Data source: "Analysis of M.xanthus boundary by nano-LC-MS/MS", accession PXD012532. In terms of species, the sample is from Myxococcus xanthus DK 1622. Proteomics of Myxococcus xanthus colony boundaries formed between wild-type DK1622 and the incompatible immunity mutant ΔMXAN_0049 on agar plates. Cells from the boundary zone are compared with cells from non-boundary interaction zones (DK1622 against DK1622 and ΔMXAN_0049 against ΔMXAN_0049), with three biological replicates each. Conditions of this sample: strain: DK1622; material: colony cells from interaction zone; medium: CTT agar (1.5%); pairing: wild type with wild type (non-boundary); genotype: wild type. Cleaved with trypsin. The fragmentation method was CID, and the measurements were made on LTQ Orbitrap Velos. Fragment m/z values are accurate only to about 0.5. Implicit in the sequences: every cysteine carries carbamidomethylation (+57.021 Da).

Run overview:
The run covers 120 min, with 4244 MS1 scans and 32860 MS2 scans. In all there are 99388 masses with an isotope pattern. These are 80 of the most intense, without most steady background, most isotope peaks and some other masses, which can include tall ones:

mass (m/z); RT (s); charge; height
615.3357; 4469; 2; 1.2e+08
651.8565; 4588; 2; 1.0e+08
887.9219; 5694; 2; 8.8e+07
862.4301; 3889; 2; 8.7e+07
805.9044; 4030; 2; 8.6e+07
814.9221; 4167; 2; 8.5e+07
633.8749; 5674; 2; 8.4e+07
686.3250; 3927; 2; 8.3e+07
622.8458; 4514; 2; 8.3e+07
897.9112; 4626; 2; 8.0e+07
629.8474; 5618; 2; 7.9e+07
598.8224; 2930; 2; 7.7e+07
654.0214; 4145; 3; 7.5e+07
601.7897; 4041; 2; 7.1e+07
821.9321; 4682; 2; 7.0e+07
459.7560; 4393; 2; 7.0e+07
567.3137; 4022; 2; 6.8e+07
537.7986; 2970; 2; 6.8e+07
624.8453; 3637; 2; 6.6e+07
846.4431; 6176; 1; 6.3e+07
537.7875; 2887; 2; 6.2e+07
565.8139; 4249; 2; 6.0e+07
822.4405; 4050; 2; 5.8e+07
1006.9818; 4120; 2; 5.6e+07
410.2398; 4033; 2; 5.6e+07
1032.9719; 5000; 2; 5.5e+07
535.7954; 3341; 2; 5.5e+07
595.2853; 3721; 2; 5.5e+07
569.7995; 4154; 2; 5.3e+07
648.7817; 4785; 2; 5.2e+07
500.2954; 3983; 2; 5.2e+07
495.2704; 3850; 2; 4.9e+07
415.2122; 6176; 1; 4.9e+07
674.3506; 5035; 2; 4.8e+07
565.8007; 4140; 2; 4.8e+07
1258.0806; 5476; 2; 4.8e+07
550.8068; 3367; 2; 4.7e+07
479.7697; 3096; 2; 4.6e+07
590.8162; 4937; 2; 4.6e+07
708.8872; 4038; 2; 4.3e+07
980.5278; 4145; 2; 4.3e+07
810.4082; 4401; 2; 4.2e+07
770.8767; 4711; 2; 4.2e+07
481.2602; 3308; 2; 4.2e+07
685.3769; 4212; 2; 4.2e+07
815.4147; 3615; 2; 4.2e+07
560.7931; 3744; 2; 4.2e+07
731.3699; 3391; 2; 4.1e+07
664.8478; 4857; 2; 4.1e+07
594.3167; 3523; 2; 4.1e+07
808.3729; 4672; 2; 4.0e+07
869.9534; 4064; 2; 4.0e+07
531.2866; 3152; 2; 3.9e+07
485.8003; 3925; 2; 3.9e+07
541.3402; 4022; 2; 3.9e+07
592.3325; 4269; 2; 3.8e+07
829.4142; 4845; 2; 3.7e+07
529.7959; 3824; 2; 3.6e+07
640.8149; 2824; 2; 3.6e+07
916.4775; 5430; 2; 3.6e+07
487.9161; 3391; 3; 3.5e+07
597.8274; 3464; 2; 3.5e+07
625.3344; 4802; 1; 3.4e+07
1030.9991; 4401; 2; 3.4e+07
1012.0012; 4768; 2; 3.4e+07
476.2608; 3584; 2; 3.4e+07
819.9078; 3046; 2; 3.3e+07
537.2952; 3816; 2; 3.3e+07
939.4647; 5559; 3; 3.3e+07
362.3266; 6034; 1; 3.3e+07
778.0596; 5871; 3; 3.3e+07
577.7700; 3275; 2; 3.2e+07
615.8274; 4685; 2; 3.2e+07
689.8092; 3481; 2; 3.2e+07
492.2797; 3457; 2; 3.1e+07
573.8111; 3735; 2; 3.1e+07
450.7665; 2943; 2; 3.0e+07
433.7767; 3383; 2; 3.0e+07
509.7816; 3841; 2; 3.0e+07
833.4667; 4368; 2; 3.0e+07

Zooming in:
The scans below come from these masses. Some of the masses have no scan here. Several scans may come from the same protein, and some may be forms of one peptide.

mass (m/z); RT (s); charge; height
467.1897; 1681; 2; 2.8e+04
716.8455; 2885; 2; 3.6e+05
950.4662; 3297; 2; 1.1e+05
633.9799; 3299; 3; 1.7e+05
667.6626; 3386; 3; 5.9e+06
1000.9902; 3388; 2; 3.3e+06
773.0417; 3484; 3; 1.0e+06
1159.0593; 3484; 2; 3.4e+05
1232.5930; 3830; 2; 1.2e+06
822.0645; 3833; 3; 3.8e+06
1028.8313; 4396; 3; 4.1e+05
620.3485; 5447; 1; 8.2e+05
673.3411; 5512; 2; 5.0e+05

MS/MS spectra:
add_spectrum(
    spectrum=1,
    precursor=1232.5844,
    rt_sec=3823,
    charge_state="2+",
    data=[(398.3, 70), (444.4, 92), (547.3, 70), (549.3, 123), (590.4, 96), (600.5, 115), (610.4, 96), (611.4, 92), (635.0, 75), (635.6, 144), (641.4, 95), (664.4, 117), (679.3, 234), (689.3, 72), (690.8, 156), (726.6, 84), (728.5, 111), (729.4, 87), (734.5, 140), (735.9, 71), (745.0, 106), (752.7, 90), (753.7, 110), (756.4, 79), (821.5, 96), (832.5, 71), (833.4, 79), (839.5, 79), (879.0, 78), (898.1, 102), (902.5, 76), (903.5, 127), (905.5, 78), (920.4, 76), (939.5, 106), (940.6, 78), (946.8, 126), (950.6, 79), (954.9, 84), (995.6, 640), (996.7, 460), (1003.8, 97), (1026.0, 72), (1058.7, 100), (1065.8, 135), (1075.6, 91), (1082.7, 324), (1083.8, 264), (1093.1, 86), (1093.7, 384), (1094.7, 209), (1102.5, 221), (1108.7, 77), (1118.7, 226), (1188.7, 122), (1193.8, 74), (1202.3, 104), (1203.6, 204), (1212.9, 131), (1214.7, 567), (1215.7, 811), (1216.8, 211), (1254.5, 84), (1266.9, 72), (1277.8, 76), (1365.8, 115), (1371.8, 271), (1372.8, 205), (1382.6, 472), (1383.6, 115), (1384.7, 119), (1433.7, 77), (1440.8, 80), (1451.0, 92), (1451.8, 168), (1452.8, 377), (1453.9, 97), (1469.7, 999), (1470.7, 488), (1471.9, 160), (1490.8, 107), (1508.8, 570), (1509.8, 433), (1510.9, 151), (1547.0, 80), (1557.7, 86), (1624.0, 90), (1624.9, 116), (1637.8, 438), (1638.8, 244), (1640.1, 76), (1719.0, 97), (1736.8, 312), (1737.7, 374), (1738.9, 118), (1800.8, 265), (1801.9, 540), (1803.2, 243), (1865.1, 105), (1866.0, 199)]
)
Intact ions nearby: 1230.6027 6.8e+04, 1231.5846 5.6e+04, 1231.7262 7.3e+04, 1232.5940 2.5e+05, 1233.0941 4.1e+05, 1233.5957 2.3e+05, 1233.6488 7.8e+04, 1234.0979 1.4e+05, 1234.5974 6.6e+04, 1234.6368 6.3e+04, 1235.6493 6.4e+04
Peak identities: 1469.7 b_12 | 995.6 y_11 | 1508.8 y_15 | 1470.7 b_12 13C | 1382.6 b_11 | 996.7 y_11 13C | 1637.8 y_16 | 1509.8 y_15 13C | 1093.7 b_9 | 1737.7 b_15 13C | 1082.7 y_12 | 1736.8 b_15 | 1371.8 y_14 | 1800.8 y_17 | 1083.8 y_12 13C | 1638.8 y_16 13C | 1094.7 b_9 13C | 1372.8 y_14 13C | 664.4 b_6 | 600.5 y_6 | 1383.6 b_11 13C | 728.5 y_8 | 1490.8 y_15-H2O | 939.5 b_8-NH3 | 444.4 y_4 | 1075.6 b_9-H2O | 950.6 y_18^2 | 940.6 b_8-NH3 13C | 1108.7 y_21^2 | 1193.8 y_13-H2O | 547.3 b_5-H2O
Sequence: FTTNTVYEHCESPGLGAGVTVPK
Match confidence: 0.99

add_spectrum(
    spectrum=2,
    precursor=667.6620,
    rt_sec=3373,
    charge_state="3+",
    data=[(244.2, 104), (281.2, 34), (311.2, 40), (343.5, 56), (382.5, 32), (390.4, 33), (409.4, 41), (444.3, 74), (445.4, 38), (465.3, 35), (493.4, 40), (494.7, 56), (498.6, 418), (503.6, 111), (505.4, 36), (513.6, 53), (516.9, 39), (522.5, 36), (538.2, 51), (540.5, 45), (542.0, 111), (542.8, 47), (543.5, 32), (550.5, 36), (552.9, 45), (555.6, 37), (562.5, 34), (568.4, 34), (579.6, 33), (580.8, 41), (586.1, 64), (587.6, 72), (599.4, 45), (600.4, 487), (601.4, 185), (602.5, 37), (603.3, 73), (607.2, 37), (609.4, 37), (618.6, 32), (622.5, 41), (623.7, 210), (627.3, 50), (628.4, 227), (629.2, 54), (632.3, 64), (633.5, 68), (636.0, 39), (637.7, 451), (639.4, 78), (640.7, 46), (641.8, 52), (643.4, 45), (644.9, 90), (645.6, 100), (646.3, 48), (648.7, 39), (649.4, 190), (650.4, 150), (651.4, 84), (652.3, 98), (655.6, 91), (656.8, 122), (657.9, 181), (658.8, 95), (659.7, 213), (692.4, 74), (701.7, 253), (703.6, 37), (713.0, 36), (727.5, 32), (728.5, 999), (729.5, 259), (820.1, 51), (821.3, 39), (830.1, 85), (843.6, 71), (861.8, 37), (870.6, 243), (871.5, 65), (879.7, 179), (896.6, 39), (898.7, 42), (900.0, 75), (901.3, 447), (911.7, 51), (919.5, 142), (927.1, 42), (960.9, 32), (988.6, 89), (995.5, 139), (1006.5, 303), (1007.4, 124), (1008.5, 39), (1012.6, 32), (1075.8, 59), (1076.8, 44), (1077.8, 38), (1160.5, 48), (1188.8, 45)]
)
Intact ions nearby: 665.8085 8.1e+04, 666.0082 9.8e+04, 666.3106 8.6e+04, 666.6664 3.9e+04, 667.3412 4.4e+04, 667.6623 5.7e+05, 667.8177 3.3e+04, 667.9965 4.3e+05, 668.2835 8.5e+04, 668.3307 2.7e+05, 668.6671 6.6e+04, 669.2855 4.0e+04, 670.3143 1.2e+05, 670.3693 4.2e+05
Relative to scan 1, this peptide measures about 463.19 Da lighter. Recurring here: scan 1's y_4, y_6, y_8 and y_11. Moved by the same mass: scan 1's b_11 to 919.5 (b_7 here), b_12 to 1006.5 (b_8 here).
Peak identities: 728.5 y_8 | 600.4 y_6 | 637.7 b_11^2 | 901.3 y_17^2 | 498.6 y_11^2 | 1006.5 b_8 | 729.5 y_8 13C | 701.7 b_13^2 | 870.6 b_17-H2O^2 | 628.4 b_11-H2O^2 or y_18-H2O^3 | 601.4 y_6 13C | 879.7 b_17^2 | 919.5 b_7 | 995.5 y_11 | 1007.4 b_8 13C | 656.8 b_12-H2O^2 | 542.0 y_12^2 | 244.2 y_2 | 830.1 b_16^2 | 444.3 y_4 | 1160.5 b_10 | 898.7 y_10 | 493.4 b_4
Sequence: TVYEHCESPGLGAGVTVPK
Match confidence: 0.99

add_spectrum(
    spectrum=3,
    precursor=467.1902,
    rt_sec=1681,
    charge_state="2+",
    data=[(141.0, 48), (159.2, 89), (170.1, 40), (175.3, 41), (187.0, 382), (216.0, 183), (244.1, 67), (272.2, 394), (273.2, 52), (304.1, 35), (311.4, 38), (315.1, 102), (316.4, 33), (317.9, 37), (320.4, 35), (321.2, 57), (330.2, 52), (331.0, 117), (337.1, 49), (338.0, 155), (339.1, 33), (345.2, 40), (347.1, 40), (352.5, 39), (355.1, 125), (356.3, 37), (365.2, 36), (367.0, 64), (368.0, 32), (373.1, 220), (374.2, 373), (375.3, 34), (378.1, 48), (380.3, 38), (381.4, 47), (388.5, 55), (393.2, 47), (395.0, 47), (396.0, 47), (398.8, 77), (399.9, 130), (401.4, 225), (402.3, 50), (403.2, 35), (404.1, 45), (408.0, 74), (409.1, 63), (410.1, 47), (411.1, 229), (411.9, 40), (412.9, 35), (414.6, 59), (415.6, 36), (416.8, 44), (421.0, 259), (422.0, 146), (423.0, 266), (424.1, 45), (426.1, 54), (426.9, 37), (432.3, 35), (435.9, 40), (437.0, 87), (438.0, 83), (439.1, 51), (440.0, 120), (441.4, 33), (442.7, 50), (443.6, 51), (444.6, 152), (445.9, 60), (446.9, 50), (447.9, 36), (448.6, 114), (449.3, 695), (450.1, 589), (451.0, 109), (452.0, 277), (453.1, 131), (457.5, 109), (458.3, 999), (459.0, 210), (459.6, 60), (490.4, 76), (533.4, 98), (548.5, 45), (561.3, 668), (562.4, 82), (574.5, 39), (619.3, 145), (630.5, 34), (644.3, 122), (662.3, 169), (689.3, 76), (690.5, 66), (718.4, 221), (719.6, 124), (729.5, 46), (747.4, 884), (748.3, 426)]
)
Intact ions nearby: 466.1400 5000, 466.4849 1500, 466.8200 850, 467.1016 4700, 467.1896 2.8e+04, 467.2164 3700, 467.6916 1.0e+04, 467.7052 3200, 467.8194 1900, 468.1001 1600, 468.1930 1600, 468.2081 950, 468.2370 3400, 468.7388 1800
Peak identities: 458.3 precursor-H2O^2 | 747.4 y_6 | 561.3 y_4 | 748.3 y_6 13C | 272.2 y_2 | 187.0 b_2 | 374.2 y_6^2 | 373.1 b_4 | 662.3 b_6 | 355.1 b_4-H2O | 159.2 a_2 | 562.4 y_4 13C | 244.1 b_3
Sequence: GEGECEPR
Match confidence: 0.99

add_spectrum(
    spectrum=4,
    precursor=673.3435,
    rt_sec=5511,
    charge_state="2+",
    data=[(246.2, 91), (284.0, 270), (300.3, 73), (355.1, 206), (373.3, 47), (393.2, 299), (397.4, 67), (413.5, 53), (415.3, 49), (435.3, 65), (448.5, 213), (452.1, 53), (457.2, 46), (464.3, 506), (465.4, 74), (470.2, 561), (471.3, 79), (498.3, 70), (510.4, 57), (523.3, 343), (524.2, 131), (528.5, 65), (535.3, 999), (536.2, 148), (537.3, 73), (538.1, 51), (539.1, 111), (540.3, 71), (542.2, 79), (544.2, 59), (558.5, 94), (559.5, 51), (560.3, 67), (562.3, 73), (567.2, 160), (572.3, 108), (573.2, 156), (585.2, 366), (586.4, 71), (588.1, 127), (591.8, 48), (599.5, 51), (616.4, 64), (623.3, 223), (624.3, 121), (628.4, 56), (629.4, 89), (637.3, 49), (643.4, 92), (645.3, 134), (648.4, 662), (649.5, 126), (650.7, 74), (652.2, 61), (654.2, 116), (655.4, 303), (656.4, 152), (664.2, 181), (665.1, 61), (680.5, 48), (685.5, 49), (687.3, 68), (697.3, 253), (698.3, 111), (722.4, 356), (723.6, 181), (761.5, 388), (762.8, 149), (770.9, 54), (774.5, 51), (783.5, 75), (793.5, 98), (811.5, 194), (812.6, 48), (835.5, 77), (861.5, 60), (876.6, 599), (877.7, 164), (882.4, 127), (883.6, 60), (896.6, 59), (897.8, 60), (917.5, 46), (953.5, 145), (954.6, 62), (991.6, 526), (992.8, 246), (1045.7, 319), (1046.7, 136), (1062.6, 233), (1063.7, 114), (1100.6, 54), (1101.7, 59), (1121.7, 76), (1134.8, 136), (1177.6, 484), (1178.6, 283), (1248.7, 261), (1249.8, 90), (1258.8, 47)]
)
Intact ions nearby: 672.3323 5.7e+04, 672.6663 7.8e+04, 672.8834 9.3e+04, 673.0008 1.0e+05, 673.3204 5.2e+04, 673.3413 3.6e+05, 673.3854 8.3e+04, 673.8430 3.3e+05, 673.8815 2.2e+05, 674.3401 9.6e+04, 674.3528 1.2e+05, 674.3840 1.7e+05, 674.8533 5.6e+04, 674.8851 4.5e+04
Peak identities: 535.3 y_5 | 648.4 y_6 | 876.6 y_8 | 470.2 b_5 | 991.6 y_9 | 464.3 y_4 | 1177.6 y_11 | 761.5 y_7 | 585.2 b_6 | 393.2 y_3 | 1178.6 y_11 13C | 284.0 b_3 | 1248.7 y_12 | 992.8 y_9 13C | 1062.6 y_10 | 355.1 b_4 | 811.5 b_8 | 877.7 y_8 13C | 567.2 b_6-H2O | 536.2 y_5 13C | 953.5 b_10 | 882.4 b_9 | 649.5 y_6 13C | 1063.7 y_10 13C | 793.5 b_8-H2O | 246.2 y_2 | 1249.8 y_12 13C | 471.3 b_5 13C | 465.4 y_4 13C | 586.4 b_6 13C | 954.6 b_10 13C | 883.6 b_9 13C | 1100.6 b_11 | 812.6 b_8 13C
Sequence: PADADDLLAAFAR
Match confidence: 0.99

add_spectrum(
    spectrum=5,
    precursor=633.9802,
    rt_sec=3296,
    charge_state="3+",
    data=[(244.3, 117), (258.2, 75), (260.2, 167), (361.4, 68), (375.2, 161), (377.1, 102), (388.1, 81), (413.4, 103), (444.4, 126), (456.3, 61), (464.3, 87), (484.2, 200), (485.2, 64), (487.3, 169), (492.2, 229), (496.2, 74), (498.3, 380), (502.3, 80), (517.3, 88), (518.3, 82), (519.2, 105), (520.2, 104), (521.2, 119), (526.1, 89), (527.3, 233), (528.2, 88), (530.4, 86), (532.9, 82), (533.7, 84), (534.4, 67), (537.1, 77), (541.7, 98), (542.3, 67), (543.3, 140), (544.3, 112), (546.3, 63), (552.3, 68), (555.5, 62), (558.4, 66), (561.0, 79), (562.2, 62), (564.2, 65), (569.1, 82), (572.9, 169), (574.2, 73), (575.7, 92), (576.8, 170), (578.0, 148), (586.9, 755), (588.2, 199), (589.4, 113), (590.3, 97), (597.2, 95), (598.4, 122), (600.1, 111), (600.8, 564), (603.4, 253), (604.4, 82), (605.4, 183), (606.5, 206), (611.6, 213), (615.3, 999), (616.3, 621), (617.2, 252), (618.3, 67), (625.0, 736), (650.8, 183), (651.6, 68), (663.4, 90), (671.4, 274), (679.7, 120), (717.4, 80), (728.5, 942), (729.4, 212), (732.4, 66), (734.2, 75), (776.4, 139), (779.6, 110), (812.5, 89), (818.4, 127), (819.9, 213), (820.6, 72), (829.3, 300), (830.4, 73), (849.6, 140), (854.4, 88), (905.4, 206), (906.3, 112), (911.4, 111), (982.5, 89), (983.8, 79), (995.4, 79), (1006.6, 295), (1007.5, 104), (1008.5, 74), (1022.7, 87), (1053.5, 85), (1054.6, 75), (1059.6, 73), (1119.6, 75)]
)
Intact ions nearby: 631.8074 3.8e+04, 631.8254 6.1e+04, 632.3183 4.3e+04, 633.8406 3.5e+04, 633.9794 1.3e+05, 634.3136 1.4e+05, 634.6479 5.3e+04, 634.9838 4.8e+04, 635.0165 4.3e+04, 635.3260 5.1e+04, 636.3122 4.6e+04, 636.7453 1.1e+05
Relative to scan 2, this peptide measures about 101.05 Da lighter. Recurring here: that scan's y_2, y_4, y_8 and y_11^2. Shifted by that mass, divided by the ion's charge: scan 2's b_7 to 818.4 (b_6 here), b_8 to 905.4 (b_7 here), b_10 to 1059.6 (b_9 here), b_11^2 to 586.9 (b_10^2 here), b_13^2 to 650.8 (b_12^2 here).
Peak identities: 615.3 b_11^2 | 728.5 y_8 | 586.9 b_10^2 | 498.3 y_11^2 | 829.3 b_16^2 | 671.4 y_7 | 729.4 y_8 13C | 905.4 b_7 | 606.5 y_13^2 or b_11-H2O^2 | 650.8 b_12^2 | 543.3 y_5 | 818.4 b_6 | 444.4 y_4 | 244.3 y_2 | 906.3 b_7 13C | 779.6 b_15^2 | 530.4 b_9^2 | 1059.6 b_9
Sequence: VYEHCESPGLGAGVTVPK
Match confidence: 0.99

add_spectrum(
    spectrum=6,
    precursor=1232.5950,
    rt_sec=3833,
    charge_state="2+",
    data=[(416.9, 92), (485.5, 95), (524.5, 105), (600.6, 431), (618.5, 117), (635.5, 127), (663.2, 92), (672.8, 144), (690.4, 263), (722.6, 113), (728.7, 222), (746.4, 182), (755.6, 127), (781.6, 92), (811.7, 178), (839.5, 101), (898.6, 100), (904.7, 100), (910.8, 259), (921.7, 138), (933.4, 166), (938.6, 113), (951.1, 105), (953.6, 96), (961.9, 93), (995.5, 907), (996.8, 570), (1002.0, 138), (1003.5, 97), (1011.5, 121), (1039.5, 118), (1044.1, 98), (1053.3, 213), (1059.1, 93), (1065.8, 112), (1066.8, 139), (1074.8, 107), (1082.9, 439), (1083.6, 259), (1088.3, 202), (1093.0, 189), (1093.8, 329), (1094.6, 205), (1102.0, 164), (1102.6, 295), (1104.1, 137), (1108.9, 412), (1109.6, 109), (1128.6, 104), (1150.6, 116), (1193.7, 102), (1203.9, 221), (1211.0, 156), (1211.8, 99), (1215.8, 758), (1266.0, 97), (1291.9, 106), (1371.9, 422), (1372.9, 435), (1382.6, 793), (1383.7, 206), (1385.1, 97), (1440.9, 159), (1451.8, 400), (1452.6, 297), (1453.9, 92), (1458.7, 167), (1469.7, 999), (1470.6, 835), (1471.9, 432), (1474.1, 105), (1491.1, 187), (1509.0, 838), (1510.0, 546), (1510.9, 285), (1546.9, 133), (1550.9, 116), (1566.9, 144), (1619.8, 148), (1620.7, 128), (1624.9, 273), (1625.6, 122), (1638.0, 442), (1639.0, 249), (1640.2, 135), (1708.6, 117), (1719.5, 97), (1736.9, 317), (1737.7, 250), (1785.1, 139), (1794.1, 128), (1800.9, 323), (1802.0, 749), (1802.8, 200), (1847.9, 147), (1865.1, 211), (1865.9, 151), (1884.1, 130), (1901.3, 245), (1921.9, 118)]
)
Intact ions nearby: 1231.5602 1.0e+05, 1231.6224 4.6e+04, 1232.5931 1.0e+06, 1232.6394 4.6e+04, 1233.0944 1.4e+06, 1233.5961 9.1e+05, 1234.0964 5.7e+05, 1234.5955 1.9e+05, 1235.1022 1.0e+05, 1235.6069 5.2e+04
The same precursor as scan 1 and at about the same time. Recurring here: scan 1's y_8, y_11, y_12, y_14, y_15, y_16, y_17 and y_21^2.
Peak identities: 1469.7 b_12 | 995.5 y_11 | 1509.0 y_15 | 1470.6 b_12 13C | 1382.6 b_11 | 1510.0 y_15 13C | 1638.0 y_16 | 1082.9 y_12 | 1372.9 y_14 13C | 600.6 y_6 | 1371.9 y_14 | 1108.9 y_21^2 | 1451.8 b_12-H2O | 1093.8 b_9 | 1800.9 y_17 | 1736.9 b_15 | 1737.7 b_15 13C | 1639.0 y_16 13C | 728.7 y_8 | 1865.1 b_17 | 1383.7 b_11 13C | 1094.6 b_9 13C | 1566.9 b_13 | 1794.1 b_16 | 1921.9 b_18 | 938.6 b_8-H2O | 1065.8 y_12-NH3 or a_9 | 898.6 y_10
Sequence: FTTNTVYEHCESPGLGAGVTVPK
Match confidence: 0.99

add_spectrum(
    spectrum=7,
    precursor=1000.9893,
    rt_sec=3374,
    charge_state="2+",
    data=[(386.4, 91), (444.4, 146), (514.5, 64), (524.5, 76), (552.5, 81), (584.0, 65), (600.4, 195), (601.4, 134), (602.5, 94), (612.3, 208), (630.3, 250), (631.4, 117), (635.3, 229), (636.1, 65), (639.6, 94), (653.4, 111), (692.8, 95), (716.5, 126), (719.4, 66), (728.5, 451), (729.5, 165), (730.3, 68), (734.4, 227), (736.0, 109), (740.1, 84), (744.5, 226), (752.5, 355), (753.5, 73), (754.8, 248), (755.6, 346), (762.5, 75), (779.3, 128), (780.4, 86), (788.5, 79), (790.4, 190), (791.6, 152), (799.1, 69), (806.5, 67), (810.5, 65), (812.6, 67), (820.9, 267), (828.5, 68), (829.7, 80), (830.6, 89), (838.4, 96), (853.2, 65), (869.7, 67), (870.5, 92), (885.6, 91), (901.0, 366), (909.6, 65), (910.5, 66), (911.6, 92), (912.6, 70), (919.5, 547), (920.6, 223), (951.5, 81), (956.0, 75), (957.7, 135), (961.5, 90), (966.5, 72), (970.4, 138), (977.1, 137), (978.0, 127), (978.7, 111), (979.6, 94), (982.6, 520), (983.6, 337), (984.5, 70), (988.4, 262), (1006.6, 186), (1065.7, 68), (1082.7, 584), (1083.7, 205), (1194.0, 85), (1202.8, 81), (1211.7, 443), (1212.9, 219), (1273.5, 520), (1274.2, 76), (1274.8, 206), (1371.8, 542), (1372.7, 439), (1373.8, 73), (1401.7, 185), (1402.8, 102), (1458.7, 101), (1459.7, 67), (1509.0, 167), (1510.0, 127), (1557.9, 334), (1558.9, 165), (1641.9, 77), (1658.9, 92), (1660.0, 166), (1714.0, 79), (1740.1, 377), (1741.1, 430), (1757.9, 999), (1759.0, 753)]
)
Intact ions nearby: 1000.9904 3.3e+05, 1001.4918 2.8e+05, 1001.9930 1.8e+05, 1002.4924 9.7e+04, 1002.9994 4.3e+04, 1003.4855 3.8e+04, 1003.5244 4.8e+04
The same neutral mass as scan 2, in a different charge state and at about the same time. The peaks in common include scan 2's b_7, b_8, y_4, y_6, y_8 and y_17^2.
Peak identities: 1757.9 b_17 | 1759.0 b_17 13C | 1082.7 y_12 | 919.5 b_7 | 1371.8 y_14 | 1273.5 b_11 | 728.5 y_8 | 1211.7 y_13 | 1372.7 y_14 13C | 901.0 y_17^2 | 1557.9 b_15 | 988.4 b_8-H2O | 630.3 b_5 | 920.6 b_7 13C | 1212.9 y_13 13C | 612.3 b_5-H2O | 1083.7 y_12 13C | 600.4 y_6 | 790.4 b_6 | 1006.6 b_8 | 1401.7 b_13 | 729.5 y_8 13C | 1558.9 b_15 13C | 444.4 y_4 | 631.4 b_5 13C | 653.4 y_7-H2O | 1402.8 b_13 13C | 1458.7 b_14 | 1658.9 b_16 | 552.5 b_9^2 | 1065.7 y_12-NH3 | 1459.7 b_14 13C | 810.5 y_16-H2O^2
Sequence: TVYEHCESPGLGAGVTVPK
Match confidence: 0.99

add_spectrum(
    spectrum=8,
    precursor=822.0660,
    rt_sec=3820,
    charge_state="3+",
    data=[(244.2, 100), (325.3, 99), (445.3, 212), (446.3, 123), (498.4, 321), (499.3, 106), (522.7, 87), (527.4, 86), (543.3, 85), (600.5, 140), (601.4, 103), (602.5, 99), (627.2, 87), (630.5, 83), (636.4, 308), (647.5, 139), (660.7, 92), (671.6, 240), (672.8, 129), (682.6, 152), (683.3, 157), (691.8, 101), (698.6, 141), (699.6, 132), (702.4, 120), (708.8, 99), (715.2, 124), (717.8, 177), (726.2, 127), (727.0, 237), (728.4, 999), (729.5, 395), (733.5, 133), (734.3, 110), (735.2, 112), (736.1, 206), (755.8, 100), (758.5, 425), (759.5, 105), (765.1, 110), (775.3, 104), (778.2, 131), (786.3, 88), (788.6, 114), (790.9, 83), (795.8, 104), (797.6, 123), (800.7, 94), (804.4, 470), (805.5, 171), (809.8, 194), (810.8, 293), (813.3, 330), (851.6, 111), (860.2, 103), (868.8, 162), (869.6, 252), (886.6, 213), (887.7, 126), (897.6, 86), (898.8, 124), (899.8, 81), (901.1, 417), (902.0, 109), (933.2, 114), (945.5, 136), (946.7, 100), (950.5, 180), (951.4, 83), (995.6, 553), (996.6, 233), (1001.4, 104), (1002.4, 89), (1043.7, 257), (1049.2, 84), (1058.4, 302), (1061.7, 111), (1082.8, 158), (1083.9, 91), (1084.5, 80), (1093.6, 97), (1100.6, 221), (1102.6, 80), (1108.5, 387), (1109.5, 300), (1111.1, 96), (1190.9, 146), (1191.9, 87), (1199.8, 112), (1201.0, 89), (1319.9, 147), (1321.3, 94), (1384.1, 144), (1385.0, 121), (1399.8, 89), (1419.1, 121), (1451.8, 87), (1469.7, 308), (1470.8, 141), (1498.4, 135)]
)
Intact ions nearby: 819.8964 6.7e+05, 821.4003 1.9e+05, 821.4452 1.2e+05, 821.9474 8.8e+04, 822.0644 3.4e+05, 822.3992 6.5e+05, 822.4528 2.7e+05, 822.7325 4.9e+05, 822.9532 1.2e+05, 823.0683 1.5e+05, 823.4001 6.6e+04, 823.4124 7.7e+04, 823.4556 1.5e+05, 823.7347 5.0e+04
Same neutral mass as scan 6, at another charge and at about the same time. Recurring here: that scan's b_9, b_12, y_6, y_8, y_11, y_12 and y_21^2.
Peak identities: 728.4 y_8 | 995.6 y_11 | 901.1 y_17^2 | 729.5 y_8 13C | 1108.5 y_21^2 | 498.4 y_11^2 | 636.4 a_6 | 1469.7 b_12 | 1058.4 y_20^2 | 671.6 y_7 | 996.6 y_11 13C | 950.5 y_18^2 | 1082.8 y_12 | 1470.8 b_12 13C | 600.5 y_6 | 672.8 y_7 13C | 933.2 b_17^2 | 1061.7 b_20^2 | 691.8 b_11^2 | 244.2 y_2 | 325.3 y_3-H2O | 1093.6 b_9 | 1111.1 b_21^2 | 1083.9 y_12 13C | 897.6 b_16^2 | 543.3 y_5
Sequence: FTTNTVYEHCESPGLGAGVTVPK
Match confidence: 0.99

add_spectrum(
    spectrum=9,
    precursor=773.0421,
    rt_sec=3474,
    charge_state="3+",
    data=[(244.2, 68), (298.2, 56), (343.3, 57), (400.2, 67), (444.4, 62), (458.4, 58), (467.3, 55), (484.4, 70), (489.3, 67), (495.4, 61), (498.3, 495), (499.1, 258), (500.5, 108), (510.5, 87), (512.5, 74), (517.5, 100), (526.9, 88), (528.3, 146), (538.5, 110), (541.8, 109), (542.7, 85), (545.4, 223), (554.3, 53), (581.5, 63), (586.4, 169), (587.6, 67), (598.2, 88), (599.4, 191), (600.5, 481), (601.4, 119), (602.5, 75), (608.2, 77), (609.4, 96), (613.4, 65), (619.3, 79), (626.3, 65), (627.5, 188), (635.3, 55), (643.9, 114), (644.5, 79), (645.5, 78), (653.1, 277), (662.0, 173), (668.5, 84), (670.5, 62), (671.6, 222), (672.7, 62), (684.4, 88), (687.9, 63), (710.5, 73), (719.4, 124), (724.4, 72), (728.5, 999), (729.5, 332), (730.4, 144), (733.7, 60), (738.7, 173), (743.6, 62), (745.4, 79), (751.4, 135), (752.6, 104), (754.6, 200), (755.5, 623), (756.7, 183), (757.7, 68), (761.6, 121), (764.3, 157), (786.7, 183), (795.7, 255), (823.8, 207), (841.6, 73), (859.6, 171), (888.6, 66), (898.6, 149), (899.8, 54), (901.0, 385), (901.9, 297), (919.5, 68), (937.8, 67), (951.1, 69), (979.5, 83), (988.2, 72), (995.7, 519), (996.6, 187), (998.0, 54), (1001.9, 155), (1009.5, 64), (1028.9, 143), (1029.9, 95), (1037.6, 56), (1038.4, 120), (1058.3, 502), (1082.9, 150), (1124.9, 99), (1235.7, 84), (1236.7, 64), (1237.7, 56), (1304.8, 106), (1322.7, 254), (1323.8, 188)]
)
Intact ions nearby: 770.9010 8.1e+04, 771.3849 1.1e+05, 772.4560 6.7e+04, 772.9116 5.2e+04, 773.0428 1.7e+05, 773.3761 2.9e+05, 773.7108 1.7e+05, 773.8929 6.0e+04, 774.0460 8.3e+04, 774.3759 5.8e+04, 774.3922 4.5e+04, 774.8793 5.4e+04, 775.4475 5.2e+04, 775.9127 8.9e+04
Relative to scan 1, this peptide measures about 147.05 Da lighter. Shared peaks include that scan's y_4, y_6, y_8, y_11 and y_12. Moved by the same mass: that scan's b_11 to 1235.7 (b_10 here), b_12 to 1322.7 (b_11 here).
Peak identities: 728.5 y_8 | 995.7 y_11 | 1058.3 y_20^2 | 498.3 y_11^2 | 600.5 y_6 | 901.0 y_17^2 | 729.5 y_8 13C | 653.1 b_11-H2O^2 | 795.7 b_14^2 | 1322.7 b_11 | 671.6 y_7 | 823.8 b_15^2 | 1323.8 b_11 13C | 996.6 y_11 13C | 786.7 b_14-H2O^2 | 662.0 b_11^2 | 859.6 b_16^2 | 1082.9 y_12 | 898.6 y_10 | 601.4 y_6 13C | 541.8 y_12^2 | 1235.7 b_10 | 841.6 y_9 | 988.2 b_19^2 | 244.2 y_2 | 400.2 b_4-H2O | 1236.7 b_10 13C | 672.7 y_7 13C | 444.4 y_4 | 343.3 y_3 | 1037.6 b_20^2 | 899.8 y_10 13C
Sequence: TTNTVYEHCESPGLGAGVTVPK
Match confidence: 0.99

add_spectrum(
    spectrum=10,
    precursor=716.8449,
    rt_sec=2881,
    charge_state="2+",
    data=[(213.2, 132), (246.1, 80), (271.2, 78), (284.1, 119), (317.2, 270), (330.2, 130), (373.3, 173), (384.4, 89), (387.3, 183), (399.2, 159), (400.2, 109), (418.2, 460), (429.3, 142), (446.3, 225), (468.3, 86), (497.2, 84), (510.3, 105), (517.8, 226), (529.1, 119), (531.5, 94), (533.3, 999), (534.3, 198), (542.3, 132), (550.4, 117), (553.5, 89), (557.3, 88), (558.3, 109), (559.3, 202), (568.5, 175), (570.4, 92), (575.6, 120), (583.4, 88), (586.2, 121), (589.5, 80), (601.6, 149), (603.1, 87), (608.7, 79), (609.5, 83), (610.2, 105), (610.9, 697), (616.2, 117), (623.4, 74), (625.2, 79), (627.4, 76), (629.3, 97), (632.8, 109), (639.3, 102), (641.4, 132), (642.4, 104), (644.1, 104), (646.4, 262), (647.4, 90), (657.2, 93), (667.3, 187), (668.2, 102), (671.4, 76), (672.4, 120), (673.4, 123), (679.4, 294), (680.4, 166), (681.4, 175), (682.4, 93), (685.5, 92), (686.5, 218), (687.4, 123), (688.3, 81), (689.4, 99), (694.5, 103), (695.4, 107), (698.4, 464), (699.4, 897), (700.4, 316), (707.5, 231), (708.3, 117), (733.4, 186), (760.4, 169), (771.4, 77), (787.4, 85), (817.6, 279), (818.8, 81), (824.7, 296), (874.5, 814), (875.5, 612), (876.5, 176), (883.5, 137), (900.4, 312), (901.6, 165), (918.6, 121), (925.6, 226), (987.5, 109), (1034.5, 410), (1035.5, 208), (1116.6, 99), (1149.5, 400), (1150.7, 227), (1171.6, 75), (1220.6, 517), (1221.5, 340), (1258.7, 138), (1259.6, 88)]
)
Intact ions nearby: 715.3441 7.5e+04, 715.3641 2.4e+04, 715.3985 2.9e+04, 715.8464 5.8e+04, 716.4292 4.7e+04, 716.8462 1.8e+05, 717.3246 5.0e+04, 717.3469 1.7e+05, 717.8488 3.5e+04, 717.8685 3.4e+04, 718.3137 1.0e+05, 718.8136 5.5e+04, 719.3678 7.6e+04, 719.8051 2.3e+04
Peak identities: 533.3 y_5 | 874.5 y_9 | 610.9 y_12^2 | 1220.6 y_12 | 1034.5 y_10 | 1149.5 y_11 | 1221.5 y_12 13C | 900.4 b_9 | 817.6 y_8 | 317.2 y_3 | 646.4 y_6 | 517.8 y_10^2 | 446.3 y_4 | 1035.5 y_10 13C | 559.3 b_5 | 534.3 y_5 13C | 760.4 y_7 | 901.6 b_9 13C | 399.2 b_4 | 1258.7 b_13 | 883.5 b_9-NH3 | 213.2 b_2 | 673.4 b_7 | 284.1 b_3 | 987.5 b_10 | 1116.6 b_11 | 647.4 y_6 13C | 1259.6 b_13 13C | 787.4 b_8 | 246.1 y_2
Sequence: VLADCGGNISEAAR
Match confidence: 0.99

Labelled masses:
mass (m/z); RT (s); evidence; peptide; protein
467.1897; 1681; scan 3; GEGECEPR; Lipoprotein (Q1CVX7)
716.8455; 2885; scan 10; VLADCGGNISEAAR; DNA-binding response regulator, Fis family (Q1CWX9)
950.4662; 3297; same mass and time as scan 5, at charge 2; VYEHCESPGLGAGVTVPK; Lipoprotein (Q1CVX7)
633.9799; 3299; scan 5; VYEHCESPGLGAGVTVPK; Lipoprotein (Q1CVX7)
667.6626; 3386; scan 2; TVYEHCESPGLGAGVTVPK; Lipoprotein (Q1CVX7)
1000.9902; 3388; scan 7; TVYEHCESPGLGAGVTVPK; Lipoprotein (Q1CVX7)
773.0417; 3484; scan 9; TTNTVYEHCESPGLGAGVTVPK; Lipoprotein (Q1CVX7)
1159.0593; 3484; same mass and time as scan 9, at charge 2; TTNTVYEHCESPGLGAGVTVPK; Lipoprotein (Q1CVX7)
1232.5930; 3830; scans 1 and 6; FTTNTVYEHCESPGLGAGVTVPK; Lipoprotein (Q1CVX7)
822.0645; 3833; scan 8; FTTNTVYEHCESPGLGAGVTVPK; Lipoprotein (Q1CVX7)
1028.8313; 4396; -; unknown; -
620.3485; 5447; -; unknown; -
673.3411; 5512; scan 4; PADADDLLAAFAR; DNA-binding response regulator, Fis family (Q1CWX9)

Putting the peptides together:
- Scans 1, 2, 3, 5, 6, 7, 8 and 9: 5 peptides of Lipoprotein (MXAN_7333, Q1CVX7). These scans cover residues 163-185 and 277-284 of its 286 residues.
- Scans 4 and 10: 2 peptides of DNA-binding response regulator, Fis family (MXAN_6980, Q1CWX9). These scans cover residues 113-125 and 154-167 of its 187 residues.